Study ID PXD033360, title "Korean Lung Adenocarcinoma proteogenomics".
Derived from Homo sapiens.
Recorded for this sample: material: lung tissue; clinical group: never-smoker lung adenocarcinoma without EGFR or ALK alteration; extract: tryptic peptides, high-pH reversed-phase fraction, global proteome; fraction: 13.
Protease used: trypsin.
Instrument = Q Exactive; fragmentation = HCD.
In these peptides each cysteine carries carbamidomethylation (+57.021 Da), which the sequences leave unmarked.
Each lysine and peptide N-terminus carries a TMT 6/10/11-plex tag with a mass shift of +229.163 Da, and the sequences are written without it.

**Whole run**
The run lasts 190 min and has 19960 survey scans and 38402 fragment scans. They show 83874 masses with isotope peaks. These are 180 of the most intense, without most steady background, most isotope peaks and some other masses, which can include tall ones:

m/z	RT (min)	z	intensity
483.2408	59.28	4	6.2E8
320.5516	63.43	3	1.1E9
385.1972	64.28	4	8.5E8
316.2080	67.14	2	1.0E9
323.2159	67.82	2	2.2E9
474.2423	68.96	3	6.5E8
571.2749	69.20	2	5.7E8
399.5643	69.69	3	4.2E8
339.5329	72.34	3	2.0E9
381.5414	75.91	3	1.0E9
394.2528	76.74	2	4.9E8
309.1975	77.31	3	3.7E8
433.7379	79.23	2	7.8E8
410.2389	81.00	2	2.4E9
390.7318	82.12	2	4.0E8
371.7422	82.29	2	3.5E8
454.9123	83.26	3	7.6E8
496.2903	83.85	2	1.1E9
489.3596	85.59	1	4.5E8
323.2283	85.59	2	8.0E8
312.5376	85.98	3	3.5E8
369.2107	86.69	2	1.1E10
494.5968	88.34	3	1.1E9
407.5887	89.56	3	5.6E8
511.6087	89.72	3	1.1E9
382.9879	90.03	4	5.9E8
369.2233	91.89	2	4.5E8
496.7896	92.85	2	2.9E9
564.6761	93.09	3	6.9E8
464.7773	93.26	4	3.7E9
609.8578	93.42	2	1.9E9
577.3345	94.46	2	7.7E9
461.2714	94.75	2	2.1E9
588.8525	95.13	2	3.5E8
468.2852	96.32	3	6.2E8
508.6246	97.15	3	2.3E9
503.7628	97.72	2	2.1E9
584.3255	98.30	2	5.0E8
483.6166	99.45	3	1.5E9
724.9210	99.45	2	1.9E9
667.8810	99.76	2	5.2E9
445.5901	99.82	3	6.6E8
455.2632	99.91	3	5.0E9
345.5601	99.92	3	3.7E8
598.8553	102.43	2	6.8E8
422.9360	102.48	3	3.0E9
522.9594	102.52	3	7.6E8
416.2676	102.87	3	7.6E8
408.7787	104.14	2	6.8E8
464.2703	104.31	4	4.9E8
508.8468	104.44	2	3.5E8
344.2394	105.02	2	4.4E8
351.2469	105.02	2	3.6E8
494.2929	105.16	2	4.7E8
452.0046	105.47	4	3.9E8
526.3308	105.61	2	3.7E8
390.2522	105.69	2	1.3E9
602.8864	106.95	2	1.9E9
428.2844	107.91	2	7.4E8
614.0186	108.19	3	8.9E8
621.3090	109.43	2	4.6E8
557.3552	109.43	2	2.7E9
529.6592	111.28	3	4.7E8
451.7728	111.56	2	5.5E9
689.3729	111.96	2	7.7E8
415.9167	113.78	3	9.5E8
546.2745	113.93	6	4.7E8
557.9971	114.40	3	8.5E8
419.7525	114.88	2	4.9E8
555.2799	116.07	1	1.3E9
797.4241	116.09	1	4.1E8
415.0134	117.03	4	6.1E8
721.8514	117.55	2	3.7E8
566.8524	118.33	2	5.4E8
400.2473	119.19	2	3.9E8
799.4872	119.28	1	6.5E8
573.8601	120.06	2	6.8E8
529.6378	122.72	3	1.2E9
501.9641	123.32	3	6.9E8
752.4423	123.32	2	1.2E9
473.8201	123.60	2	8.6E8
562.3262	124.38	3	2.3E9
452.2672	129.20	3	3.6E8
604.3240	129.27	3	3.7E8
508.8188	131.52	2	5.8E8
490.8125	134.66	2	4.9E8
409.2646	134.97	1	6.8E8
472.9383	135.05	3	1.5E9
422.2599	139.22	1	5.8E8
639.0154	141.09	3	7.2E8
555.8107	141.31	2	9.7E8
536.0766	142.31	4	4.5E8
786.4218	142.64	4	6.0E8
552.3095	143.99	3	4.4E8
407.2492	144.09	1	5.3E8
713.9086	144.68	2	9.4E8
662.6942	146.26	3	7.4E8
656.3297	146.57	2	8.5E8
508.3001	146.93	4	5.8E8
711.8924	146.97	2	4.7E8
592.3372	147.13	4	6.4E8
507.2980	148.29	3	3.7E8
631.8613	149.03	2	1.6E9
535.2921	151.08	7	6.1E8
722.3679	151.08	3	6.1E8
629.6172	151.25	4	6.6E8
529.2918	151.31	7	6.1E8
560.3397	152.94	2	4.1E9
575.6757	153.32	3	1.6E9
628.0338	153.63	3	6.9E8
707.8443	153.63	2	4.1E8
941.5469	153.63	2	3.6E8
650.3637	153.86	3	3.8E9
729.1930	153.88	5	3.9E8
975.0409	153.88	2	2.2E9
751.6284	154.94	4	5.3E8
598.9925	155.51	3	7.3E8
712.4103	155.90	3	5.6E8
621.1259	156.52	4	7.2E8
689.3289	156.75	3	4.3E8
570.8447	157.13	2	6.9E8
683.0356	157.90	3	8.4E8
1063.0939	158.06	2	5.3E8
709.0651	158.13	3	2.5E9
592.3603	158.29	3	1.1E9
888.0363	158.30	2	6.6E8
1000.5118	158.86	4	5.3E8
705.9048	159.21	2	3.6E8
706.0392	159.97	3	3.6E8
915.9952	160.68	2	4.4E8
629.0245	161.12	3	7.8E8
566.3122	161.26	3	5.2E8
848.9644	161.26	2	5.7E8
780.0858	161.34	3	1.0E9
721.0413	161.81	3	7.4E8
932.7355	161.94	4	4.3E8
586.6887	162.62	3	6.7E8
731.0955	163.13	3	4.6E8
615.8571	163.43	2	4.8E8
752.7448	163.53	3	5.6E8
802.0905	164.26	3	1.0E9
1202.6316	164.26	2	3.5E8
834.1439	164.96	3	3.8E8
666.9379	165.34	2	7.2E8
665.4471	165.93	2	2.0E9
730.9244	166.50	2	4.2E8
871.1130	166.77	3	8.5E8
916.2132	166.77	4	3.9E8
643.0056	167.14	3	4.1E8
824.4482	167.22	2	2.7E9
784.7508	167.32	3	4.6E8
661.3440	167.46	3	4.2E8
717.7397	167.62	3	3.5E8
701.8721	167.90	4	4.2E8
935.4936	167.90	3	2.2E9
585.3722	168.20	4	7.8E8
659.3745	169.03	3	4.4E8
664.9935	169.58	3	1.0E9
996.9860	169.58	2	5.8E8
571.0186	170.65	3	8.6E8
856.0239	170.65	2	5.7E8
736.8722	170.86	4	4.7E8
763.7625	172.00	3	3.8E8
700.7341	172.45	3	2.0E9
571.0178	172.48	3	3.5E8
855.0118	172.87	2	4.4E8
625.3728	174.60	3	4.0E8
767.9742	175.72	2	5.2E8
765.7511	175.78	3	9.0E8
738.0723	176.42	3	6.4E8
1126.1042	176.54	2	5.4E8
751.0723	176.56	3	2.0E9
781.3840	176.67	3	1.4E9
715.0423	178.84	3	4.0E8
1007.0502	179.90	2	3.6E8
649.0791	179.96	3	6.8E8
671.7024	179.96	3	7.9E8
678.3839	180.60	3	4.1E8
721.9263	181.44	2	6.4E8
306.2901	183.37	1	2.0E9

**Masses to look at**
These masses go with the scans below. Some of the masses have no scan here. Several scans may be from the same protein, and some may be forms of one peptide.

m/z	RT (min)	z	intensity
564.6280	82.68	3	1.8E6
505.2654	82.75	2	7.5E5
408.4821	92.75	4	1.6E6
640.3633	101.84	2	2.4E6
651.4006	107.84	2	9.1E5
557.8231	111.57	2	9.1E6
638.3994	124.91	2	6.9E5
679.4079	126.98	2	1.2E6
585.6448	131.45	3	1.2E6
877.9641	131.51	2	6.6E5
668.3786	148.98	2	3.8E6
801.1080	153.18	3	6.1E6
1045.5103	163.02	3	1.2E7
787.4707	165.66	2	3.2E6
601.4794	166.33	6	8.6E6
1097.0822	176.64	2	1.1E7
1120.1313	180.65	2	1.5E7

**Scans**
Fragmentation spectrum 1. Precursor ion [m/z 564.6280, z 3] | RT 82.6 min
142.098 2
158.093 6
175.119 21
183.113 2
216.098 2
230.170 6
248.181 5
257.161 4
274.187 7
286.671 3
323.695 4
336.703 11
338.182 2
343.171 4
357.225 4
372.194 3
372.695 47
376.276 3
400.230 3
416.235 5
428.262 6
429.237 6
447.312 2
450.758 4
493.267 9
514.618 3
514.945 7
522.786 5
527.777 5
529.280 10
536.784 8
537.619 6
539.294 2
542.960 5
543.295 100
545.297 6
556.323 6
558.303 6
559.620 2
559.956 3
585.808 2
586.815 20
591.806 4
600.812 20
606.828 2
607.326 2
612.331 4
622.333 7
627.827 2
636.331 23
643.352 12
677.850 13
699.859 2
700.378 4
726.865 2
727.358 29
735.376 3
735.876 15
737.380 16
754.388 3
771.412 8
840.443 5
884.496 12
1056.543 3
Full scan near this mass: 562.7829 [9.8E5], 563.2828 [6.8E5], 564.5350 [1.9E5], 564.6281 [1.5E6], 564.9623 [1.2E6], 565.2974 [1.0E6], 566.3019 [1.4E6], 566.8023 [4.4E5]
Annotated peaks: 175.12: y1 | 274.19: y2 | 416.24: b2 | 286.67: b3 2+ | 372.70: b5 2+ | 429.24: b6 2+ | 493.27: b7 2+ | 536.78: b8 2+ | 600.81: b9 2+ | 636.33: b10 2+ | 158.09: y1-NH3 | 257.16: y2-NH3 | 357.23: y3-CH4SO | 428.26: y4-CH4SO | 556.32: y5-CH4SO | 643.35: y6-CH4SO | 771.41: y7-CH4SO | 884.50: y8-CH4SO | 1056.54: y10-CH4SO | 612.33: b4-NH3 | 727.36: b5-NH3 | 840.44: b6-NH3 | 527.78: b8-H2O 2+ | 591.81: b9-H2O 2+ | 543.30: parent-CH4SO 3+ | 343.17: internal-ERG | 230.17: intact tag
Suggested sequence: GERGDLQSQAM[Oxidation]VR
Chance of being right: 99%
Protein: Collagen alpha-1(XIV) chain (COL14A1, Q05707)

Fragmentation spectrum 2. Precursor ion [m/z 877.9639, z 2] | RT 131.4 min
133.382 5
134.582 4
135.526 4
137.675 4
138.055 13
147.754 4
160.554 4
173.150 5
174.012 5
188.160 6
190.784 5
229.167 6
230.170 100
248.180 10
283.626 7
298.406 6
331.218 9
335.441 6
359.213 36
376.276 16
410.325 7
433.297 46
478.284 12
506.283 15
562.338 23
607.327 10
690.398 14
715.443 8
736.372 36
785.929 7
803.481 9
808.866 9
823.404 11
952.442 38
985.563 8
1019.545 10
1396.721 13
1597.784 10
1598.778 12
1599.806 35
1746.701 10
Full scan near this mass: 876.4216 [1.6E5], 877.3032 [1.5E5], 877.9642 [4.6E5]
Annotated peaks: 376.28: y1 | 433.30: y2 | 562.34: y3 | 690.40: y4 | 803.48: y5 | 1396.72: y10 | 359.21: b1 | 506.28: b2 | 607.33: b3 | 736.37: b4 | 823.40: b5 | 952.44: b6 | 331.22: a1 | 478.28: a2 | 230.17: intact tag
Suggested sequence: EFTESQ[Deamidated]LQEGK
Chance of being right: 99%
Protein: Transgelin (TAGLN, Q01995)

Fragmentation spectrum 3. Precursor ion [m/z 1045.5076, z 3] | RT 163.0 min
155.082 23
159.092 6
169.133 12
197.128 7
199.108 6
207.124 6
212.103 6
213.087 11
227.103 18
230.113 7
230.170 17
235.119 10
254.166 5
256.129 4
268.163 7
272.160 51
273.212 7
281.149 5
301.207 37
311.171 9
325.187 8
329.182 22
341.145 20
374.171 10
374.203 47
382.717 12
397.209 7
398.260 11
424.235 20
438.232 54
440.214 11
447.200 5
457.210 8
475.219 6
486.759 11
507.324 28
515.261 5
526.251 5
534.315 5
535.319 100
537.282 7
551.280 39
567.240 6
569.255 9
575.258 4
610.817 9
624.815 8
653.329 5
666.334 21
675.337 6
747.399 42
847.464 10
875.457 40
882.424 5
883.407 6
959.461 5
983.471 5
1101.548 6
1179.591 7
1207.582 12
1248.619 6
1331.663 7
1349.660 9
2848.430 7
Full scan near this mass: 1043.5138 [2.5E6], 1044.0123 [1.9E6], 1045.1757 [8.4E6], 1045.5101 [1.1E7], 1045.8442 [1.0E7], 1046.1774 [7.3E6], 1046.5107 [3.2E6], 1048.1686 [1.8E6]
Annotated peaks: 272.16: y3 | 329.18: y4 | 515.26: y5 | 301.21: b1 | 398.26: b2 | 535.32: b3 | 268.16: b3 2+ | 747.40: b5 | 374.20: b5 2+ | 875.46: b6 | 438.23: b6 2+ | 486.76: b7 2+ | 1101.55: b8 | 551.28: b8 2+ | 1248.62: b9 | 624.82: b9 2+ | 1349.66: b10 | 675.34: b10 2+ | 959.46: b15 2+ | 311.17: y4-H2O | 1331.66: b10-H2O | 666.33: b10-H2O 2+ | 273.21: a1 | 507.32: a3 | 847.46: a6 | 155.08: internal-GP | 169.13: internal-PV-CO | 197.13: internal-PV | 199.11: internal-TP | 207.12: internal-PH-CO | 212.10: internal-GPG | 213.09: internal-PD | 227.10: internal-PE | 235.12: internal-PH | 325.19: internal-PVQ | 341.15: internal-PDQ | 374.17: internal-PEF | 440.21: internal-PVQD | 447.20: internal-PHPD | 475.22: internal-PEFT | 567.24: internal-PDQPE | 569.26: internal-PVQDE | 575.26: internal-PHPDQ | 159.09: imm W | 230.17: intact tag
Suggested sequence: APHPDQPEFTPVQDELEAM[Oxidation]ELWGPGV
Chance of being right: 99%
Protein: Collagen alpha-1(XIV) chain (COL14A1, Q05707)

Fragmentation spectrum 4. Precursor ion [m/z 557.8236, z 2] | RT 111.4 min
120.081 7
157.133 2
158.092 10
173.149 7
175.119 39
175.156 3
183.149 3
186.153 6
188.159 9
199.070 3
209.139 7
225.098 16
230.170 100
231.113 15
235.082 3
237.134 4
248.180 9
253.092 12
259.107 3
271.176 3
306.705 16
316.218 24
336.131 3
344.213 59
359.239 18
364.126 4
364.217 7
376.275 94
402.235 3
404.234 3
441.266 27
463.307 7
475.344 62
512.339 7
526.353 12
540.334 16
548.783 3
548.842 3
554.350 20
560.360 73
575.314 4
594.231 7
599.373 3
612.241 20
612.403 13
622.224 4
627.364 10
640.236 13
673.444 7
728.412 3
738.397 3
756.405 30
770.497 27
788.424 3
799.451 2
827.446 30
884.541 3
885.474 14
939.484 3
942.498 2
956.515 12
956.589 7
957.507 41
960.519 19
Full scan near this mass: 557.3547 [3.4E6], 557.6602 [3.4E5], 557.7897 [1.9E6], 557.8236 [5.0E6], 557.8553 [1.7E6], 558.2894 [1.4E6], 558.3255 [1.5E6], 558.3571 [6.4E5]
Annotated peaks: 175.12: y1 | 359.24: y3 | 575.31: y5 | 788.42: y7 | 441.27: b2 | 540.33: b3 | 627.36: b4 | 756.41: b5 | 827.45: b6 | 158.09: y1-NH3 | 271.18: y2-NH3 | 738.40: b5-H2O | 512.34: a3 | 599.37: a4 | 728.41: a5 | 799.45: a6 | 230.17: intact tag
Suggested sequence: PNVSEALR
Chance of being right: 99%
Protein: Alpha-ketoglutarate dehydrogenase component 4 (KGD4, P82909)

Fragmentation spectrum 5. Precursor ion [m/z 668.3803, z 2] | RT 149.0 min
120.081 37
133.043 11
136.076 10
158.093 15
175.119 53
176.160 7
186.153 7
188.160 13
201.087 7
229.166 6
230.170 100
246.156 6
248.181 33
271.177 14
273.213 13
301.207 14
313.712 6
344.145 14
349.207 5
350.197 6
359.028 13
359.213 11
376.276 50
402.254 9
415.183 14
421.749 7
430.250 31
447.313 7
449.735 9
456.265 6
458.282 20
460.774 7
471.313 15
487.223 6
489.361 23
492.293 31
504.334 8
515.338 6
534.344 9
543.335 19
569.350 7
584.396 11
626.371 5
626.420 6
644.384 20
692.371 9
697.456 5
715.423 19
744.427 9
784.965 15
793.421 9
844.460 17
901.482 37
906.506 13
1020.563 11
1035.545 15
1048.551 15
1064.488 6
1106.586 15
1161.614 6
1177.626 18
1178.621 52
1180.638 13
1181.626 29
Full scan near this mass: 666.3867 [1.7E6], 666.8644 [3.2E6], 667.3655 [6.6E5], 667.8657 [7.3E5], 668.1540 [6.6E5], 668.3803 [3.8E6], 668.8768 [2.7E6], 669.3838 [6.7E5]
Annotated peaks: 175.12: y1 | 492.29: y4 | 692.37: y6 | 793.42: y7 | 906.51: y8 | 1035.55: y9 | 301.21: b1 | 430.25: b2 | 543.34: b3 | 644.38: b4 | 715.42: b5 | 844.46: b6 | 901.48: b7 | 1048.55: b8 | 158.09: y1-NH3 | 271.18: y2-NH3 | 626.37: b4-H2O | 273.21: a1 | 402.25: a2 | 515.34: a3 | 1020.56: a8 | 120.08: imm F | 230.17: intact tag
Suggested sequence: AEITAEGFLR
Chance of being right: 99%
Protein: Acyl-CoA dehydrogenase family member 10 (ACAD10, Q6JQN1)

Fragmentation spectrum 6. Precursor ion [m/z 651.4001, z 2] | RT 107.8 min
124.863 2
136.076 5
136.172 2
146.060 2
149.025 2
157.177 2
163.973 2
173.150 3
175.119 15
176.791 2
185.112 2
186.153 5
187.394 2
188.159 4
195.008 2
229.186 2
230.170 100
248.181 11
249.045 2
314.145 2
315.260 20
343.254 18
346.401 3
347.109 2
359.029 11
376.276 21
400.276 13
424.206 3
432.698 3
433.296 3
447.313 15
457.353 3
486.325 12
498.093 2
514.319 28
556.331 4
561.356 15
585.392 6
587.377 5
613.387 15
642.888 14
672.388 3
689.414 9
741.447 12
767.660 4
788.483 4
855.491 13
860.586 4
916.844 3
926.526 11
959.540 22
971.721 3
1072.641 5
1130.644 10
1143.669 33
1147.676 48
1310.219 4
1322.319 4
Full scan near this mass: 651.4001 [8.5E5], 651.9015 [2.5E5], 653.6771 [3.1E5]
Annotated peaks: 376.28: y1 | 447.31: y2 | 561.36: y3 | 689.41: y4 | 788.48: y5 | 959.54: y7 | 343.25: b1 | 400.28: b2 | 514.32: b3 | 613.39: b4 | 741.45: b5 | 855.49: b6 | 926.53: b7 | 672.39: y4-NH3 | 315.26: a1 | 486.33: a3 | 585.39: a4 | 642.89: parent-NH3 2+ | 314.15: internal-QNA | 230.17: intact tag
Suggested sequence: LGNVQNAK
Chance of being right: 99%
Protein: U5 small nuclear ribonucleoprotein 200 kDa helicase (SNRNP200, O75643)

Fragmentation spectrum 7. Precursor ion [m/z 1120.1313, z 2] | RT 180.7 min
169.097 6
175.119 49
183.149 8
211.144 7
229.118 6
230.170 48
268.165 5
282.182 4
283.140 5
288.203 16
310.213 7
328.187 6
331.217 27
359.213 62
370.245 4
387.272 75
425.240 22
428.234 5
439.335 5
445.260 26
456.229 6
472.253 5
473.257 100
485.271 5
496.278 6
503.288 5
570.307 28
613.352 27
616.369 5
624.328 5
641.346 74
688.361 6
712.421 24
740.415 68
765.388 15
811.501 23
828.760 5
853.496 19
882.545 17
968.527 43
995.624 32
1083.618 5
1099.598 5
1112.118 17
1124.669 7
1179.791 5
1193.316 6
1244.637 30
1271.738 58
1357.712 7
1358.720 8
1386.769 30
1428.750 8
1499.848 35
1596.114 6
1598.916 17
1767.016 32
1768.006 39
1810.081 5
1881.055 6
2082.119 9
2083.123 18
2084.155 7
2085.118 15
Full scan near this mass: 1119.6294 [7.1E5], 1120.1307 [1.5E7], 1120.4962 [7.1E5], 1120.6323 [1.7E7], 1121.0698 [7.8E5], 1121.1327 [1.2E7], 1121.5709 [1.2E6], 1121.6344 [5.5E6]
Annotated peaks: 175.12: y1 | 387.27: y3 | 811.50: y7 | 882.55: y8 | 995.62: y9 | 1124.67: y10 | 1271.74: y11 | 1386.77: y12 | 1499.85: y13 | 1598.92: y14 | 1767.02: y16 | 1881.06: y17 | 359.21: b1 | 473.26: b2 | 570.31: b3 | 641.35: b4 | 740.42: b5 | 853.50: b6 | 968.53: b7 | 1244.64: b9 | 1357.71: b10 | 1428.75: b11 | 370.25: y3-NH3 | 485.27: y4-NH3 | 456.23: b2-NH3 | 331.22: a1 | 445.26: a2 | 613.35: a4 | 712.42: a5 | 169.10: internal-PA | 183.15: internal-PI-CO | 211.14: internal-PI | 229.12: internal-ID | 268.17: internal-PAV | 282.18: internal-LAP | 283.14: internal-NPA | 310.21: internal-PIV | 328.19: internal-VID | 425.24: internal-PIVD | 496.28: internal-PAVID | 230.17: intact tag | 1358.72: b10 isotope | 1768.01: y16 isotope
Suggested sequence: ENPAVIDFELAPIVDLVR
Chance of being right: 99%
Protein: Complement component C6 (C6, P13671)

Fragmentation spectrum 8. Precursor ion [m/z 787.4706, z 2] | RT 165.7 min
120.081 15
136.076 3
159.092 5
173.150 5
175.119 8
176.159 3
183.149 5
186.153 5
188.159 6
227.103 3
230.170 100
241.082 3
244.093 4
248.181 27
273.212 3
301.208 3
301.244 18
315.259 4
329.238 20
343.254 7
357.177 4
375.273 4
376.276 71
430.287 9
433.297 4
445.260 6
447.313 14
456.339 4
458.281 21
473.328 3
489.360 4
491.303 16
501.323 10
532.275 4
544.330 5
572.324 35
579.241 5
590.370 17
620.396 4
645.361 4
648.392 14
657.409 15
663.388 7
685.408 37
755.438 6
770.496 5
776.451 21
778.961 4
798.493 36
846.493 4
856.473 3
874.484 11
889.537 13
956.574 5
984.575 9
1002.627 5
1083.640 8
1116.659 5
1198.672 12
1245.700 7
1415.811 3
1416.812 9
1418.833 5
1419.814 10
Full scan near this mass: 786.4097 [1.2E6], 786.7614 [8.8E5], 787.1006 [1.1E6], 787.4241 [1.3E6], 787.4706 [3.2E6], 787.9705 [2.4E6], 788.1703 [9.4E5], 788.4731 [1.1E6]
Annotated peaks: 376.28: y1 | 491.30: y2 | 590.37: y3 | 776.45: y4 | 889.54: y5 | 1002.63: y6 | 1116.66: y7 | 1245.70: y8 | 329.24: b1 | 458.28: b2 | 572.32: b3 | 685.41: b4 | 798.49: b5 | 984.58: b6 | 1083.64: b7 | 1198.67: b8 | 301.24: a1 | 430.29: a2 | 544.33: a3 | 657.41: a4 | 770.50: a5 | 956.57: a6 | 778.96: parent-NH3 2+ | 244.09: internal-EN | 357.18: internal-ENL | 159.09: imm W | 230.17: intact tag
Suggested sequence: VENLLWVDK
Chance of being right: 99%
Protein: Replication factor C subunit 1 (RFC1, P35251)

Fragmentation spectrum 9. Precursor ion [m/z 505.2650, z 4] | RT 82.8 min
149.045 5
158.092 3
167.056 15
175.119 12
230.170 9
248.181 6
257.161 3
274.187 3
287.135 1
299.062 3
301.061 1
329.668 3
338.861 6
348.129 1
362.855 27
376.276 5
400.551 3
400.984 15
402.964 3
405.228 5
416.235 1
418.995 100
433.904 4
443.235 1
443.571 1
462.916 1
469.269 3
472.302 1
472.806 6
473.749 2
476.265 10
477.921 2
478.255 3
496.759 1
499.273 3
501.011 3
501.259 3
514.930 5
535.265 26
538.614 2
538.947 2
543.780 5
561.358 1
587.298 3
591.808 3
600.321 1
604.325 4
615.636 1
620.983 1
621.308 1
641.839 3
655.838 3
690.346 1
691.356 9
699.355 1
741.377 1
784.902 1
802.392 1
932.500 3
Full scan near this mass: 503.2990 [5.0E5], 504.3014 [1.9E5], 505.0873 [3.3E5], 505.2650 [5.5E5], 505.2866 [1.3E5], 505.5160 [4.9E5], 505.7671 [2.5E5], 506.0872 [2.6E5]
Relative to scan 1, this peptide measures about 326.17 Da heavier. Recurring here: scan 1's b2, y1 and y2.
Annotated peaks: 175.12: y1 | 274.19: y2 | 405.23: y3 | 476.27: y4 | 604.33: y5 | 691.36: y6 | 932.50: y8 | 416.24: b2 | 543.78: b8 2+ | 362.86: b8 3+ | 600.32: b9 2+ | 400.55: b9 3+ | 443.24: b10 3+ | 514.93: b12 3+ | 538.61: b13 3+ | 158.09: y1-NH3 | 257.16: y2-NH3 | 587.30: y5-NH3 | 802.39: y7-NH3 | 741.38: b5-NH3 | 535.27: b8-NH3 2+ | 591.81: b9-NH3 2+ | 655.84: b10-NH3 2+ | 699.36: b11-NH3 2+ | 501.01: parent-NH3 4+ | 287.14: internal-SQA | 499.27: internal-RGER | 230.17: intact tag | 443.57: b10 3+ isotope | 501.26: parent-NH3 4+ isotope | 538.95: b13 3+ isotope
Suggested sequence: GERGERGDLQSQAMVR
Chance of being right: 98%
Protein: Collagen alpha-1(XIV) chain (COL14A1, Q05707)

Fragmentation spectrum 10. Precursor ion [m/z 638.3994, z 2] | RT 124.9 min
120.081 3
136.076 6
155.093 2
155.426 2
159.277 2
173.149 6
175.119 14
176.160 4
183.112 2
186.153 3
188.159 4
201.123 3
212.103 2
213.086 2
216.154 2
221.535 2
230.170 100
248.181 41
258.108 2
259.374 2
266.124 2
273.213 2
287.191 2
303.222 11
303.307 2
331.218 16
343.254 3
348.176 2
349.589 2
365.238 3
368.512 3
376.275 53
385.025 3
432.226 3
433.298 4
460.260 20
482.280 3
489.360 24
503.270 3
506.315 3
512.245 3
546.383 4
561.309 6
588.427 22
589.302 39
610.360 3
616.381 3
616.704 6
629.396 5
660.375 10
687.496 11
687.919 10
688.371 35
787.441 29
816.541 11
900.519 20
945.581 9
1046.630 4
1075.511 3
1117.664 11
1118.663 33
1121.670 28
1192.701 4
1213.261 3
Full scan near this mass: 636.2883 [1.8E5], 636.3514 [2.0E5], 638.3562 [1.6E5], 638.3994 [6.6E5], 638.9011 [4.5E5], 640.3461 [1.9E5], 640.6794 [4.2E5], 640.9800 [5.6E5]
Annotated peaks: 376.28: y1 | 489.36: y2 | 588.43: y3 | 687.50: y4 | 816.54: y5 | 945.58: y6 | 331.22: b1 | 460.26: b2 | 589.30: b3 | 688.37: b4 | 787.44: b5 | 900.52: b6 | 303.22: a1 | 561.31: a3 | 660.38: a4 | 629.40: parent-H2O 2+ | 230.17: intact tag
Suggested sequence: TEEVVLK
Chance of being right: 99%
Protein: Collagen alpha-1(XIV) chain (COL14A1, Q05707) (or a close relative)

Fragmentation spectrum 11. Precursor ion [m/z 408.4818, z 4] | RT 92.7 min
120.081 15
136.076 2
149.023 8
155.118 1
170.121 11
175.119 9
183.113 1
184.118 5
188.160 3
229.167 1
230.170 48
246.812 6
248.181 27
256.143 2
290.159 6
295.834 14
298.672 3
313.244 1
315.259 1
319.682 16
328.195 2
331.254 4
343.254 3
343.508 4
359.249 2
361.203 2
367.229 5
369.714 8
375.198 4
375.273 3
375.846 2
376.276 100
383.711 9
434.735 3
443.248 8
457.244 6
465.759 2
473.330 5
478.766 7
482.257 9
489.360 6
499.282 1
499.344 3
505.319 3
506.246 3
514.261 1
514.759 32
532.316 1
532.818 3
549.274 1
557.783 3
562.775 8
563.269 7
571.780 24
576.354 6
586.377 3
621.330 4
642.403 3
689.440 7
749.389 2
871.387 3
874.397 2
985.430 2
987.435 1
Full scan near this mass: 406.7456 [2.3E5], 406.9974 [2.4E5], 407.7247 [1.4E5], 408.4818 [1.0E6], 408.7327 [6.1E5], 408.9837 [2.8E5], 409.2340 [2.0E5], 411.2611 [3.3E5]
Annotated peaks: 376.28: y1 | 489.36: y2 | 367.23: b1 | 184.12: b1 2+ | 482.26: b2 | 319.68: b3 2+ | 383.71: b4 2+ | 256.14: b4 3+ | 457.24: b5 2+ | 514.76: b6 2+ | 343.51: b6 3+ | 571.78: b7 2+ | 359.25: y1-NH3 | 586.38: y3-NH3 | 621.33: b3-NH3 | 749.39: b4-NH3 | 375.20: b4-NH3 2+ | 506.25: b6-NH3 2+ | 562.78: b7-H2O 2+ | 563.27: b7-NH3 2+ | 120.08: imm F | 230.17: intact tag
Suggested sequence: HDRQFDNLK
Chance of being right: 99%
Protein: Intersectin-2 (ITSN2, Q9NZM3)

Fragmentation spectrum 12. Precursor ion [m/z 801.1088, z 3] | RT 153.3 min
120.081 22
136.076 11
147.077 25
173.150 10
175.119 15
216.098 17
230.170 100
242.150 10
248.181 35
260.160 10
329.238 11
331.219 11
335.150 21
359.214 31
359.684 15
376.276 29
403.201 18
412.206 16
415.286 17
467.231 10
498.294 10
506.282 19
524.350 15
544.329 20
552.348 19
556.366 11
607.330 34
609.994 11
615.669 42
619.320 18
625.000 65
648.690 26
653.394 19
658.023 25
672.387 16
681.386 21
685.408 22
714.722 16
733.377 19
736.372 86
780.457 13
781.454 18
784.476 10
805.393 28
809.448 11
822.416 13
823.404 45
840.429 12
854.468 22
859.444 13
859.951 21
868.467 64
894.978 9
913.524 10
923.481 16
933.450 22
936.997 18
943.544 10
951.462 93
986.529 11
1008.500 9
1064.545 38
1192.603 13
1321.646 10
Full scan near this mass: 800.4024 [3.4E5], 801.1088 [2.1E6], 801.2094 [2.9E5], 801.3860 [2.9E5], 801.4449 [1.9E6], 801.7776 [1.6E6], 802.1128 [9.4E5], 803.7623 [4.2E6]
Against scan 2, the neutral mass is about 646.39 Da heavier. Shared peaks include scan 2's b1, b2, b3, b4 and b5.
Annotated peaks: 147.08: y1 | 260.16: y2 | 359.21: b1 | 506.28: b2 | 607.33: b3 | 736.37: b4 | 823.40: b5 | 951.46: b6 | 1064.55: b7 | 1192.60: b8 | 1321.65: b9 | 868.47: b11 2+ | 937.00: b12 2+ | 986.53: b13 2+ | 242.15: y2-H2O | 781.45: y12-NH3 2+ | 805.39: b5-H2O | 933.45: b6-H2O | 859.95: b11-NH3 2+ | 331.22: a1 | 216.10: internal-SQ | 415.29: internal-GK | 544.33: internal-EGK | 552.35: internal-GKH | 672.39: internal-QEGK | 681.39: internal-EGKH | 120.08: imm F | 230.17: intact tag
Suggested sequence: EFTESQLQEGKHVIGLQ
Chance of being right: 99%
Protein: Transgelin (TAGLN, Q01995)

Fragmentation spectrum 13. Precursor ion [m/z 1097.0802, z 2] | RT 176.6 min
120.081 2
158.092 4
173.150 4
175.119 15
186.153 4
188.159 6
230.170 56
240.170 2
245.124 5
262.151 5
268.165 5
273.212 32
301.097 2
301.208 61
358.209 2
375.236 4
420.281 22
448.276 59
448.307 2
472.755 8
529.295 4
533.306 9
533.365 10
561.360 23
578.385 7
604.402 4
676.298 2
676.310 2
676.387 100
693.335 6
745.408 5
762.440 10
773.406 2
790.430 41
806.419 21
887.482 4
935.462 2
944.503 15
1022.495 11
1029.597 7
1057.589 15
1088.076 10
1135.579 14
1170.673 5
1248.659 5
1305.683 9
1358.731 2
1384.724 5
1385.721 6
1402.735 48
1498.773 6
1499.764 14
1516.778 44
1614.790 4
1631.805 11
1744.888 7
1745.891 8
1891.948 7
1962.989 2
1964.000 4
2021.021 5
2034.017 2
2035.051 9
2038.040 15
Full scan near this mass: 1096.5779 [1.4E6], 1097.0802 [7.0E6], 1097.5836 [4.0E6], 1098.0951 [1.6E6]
Annotated peaks: 175.12: y1 | 262.15: y2 | 375.24: y3 | 533.31: y5 | 693.34: y6 | 806.42: y7 | 935.46: y8 | 1022.50: y9 | 1135.58: y10 | 1248.66: y11 | 1305.68: y12 | 1402.74: y13 | 1516.78: y14 | 1631.81: y15 | 1744.89: y16 | 1891.95: y17 | 301.21: b1 | 448.28: b2 | 561.36: b3 | 676.39: b4 | 790.43: b5 | 887.48: b6 | 944.50: b7 | 1057.59: b8 | 1170.67: b9 | 158.09: y1-NH3 | 245.12: y2-NH3 | 358.21: y3-NH3 | 676.31: y6-NH3 | 1384.72: y13-H2O | 1385.72: y13-NH3 | 1498.77: y14-H2O | 1499.76: y14-NH3 | 1614.79: y15-NH3 | 773.41: b5-NH3 | 273.21: a1 | 420.28: a2 | 533.37: a3 | 762.44: a5 | 1029.60: a8 | 1088.08: parent-NH3 2+ | 268.17: internal-PGI | 120.08: imm F | 230.17: intact tag | 1745.89: y16 isotope
Suggested sequence: AFLDNPGILSELCGTLSR with an M+1 precursor
Chance of being right: 99%
Protein: Armadillo repeat-containing protein 6 (ARMC6, Q6NXE6)

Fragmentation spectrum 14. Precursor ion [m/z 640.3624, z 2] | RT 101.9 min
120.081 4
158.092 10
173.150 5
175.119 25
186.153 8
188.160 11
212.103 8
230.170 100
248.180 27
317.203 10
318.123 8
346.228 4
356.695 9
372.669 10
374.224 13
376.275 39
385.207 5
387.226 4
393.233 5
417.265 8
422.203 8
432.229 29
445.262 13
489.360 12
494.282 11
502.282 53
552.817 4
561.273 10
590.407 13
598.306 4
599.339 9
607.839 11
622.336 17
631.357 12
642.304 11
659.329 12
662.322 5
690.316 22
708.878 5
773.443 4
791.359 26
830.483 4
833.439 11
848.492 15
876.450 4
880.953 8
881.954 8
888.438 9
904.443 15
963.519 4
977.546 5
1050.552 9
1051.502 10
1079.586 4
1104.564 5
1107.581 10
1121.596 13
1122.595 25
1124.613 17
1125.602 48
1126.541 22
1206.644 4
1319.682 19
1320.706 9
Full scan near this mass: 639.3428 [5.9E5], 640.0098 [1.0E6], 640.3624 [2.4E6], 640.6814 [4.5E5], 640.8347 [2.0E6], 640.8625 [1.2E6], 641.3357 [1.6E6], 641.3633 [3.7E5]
Annotated peaks: 376.28: y1 | 489.36: y2 | 590.41: y3 | 848.49: y5 | 963.52: y6 | 317.20: b1 | 432.23: b2 | 561.27: b3 | 690.32: b4 | 791.36: b5 | 904.44: b6 | 830.48: y5-H2O | 662.32: a4 | 876.45: a6 | 631.36: parent-H2O 2+ | 230.17: intact tag
Suggested sequence: SDEETLK
Chance of being right: 99%
Protein: Replication factor C subunit 1 (RFC1, P35251)

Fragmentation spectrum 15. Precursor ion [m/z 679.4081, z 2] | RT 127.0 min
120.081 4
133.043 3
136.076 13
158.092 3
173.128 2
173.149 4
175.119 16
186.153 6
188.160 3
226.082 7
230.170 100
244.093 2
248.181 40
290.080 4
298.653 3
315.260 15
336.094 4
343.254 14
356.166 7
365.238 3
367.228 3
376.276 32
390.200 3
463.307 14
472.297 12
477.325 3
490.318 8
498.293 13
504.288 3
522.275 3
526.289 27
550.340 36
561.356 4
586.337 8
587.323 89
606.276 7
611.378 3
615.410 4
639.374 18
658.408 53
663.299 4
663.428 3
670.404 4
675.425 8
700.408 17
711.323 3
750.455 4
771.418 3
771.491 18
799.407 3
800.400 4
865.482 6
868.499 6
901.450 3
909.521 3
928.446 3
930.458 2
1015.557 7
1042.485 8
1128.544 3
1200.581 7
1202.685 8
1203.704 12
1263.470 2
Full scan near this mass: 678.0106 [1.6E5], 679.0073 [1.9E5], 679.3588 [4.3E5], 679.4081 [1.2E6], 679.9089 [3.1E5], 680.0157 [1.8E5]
Annotated peaks: 376.28: y1 | 490.32: y2 | 561.36: y3 | 658.41: y4 | 771.49: y5 | 1015.56: y7 | 343.25: b1 | 472.30: b2 | 587.32: b3 | 700.41: b4 | 868.50: b6 | 315.26: a1 | 670.40: parent-H2O 2+ | 230.17: intact tag
Suggested sequence: IEDIPANK
Chance of being right: 99%
Protein: Solute carrier family 15 member 2 (SLC15A2, Q16348)

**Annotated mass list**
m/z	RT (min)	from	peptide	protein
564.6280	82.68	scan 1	GERGDLQSQAM[Oxidation]VR	COL14A1
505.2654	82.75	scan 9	GERGERGDLQSQAMVR	COL14A1
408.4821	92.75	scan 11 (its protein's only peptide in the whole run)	HDRQFDNLK	ITSN2 (rests on one peptide)
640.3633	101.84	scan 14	SDEETLK	RFC1
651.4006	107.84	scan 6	LGNVQNAK	SNRNP200
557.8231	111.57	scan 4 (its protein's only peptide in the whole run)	PNVSEALR	KGD4 (rests on one peptide)
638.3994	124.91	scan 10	TEEVVLK	COL14A1 (or a close relative)
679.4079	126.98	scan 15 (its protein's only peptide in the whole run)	IEDIPANK	SLC15A2 (rests on one peptide)
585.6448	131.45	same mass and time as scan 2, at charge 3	EFTESQ[Deamidated]LQEGK	TAGLN
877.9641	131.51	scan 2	EFTESQ[Deamidated]LQEGK	TAGLN
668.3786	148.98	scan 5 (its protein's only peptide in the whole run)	AEITAEGFLR	ACAD10 (rests on one peptide)
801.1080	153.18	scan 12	EFTESQLQEGKHVIGLQ	TAGLN
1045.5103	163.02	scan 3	APHPDQPEFTPVQDELEAM[Oxidation]ELWGPGV	COL14A1
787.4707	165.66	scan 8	VENLLWVDK	RFC1
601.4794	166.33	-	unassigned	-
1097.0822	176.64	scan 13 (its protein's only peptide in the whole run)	AFLDNPGILSELCGTLSR with an M+1 precursor	ARMC6 (rests on one peptide)
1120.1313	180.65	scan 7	ENPAVIDFELAPIVDLVR	C6

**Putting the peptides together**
- Scans 1, 3, 9 and 10: 4 peptides of Collagen alpha-1(XIV) chain (COL14A1, Q05707). These scans cover residues 666-672, 1602-1617 and 1771-1796 of its 1796 residues. 1 of the peptides could also come from a close relative.
- Scans 2 and 12: 2 peptides of Transgelin (TAGLN, Q01995). These scans cover residues 162-178 of its 201 residues.
- Scans 8 and 14: 2 peptides of Replication factor C subunit 1 (RFC1, P35251). These scans cover residues 29-35 and 581-589 of its 1148 residues.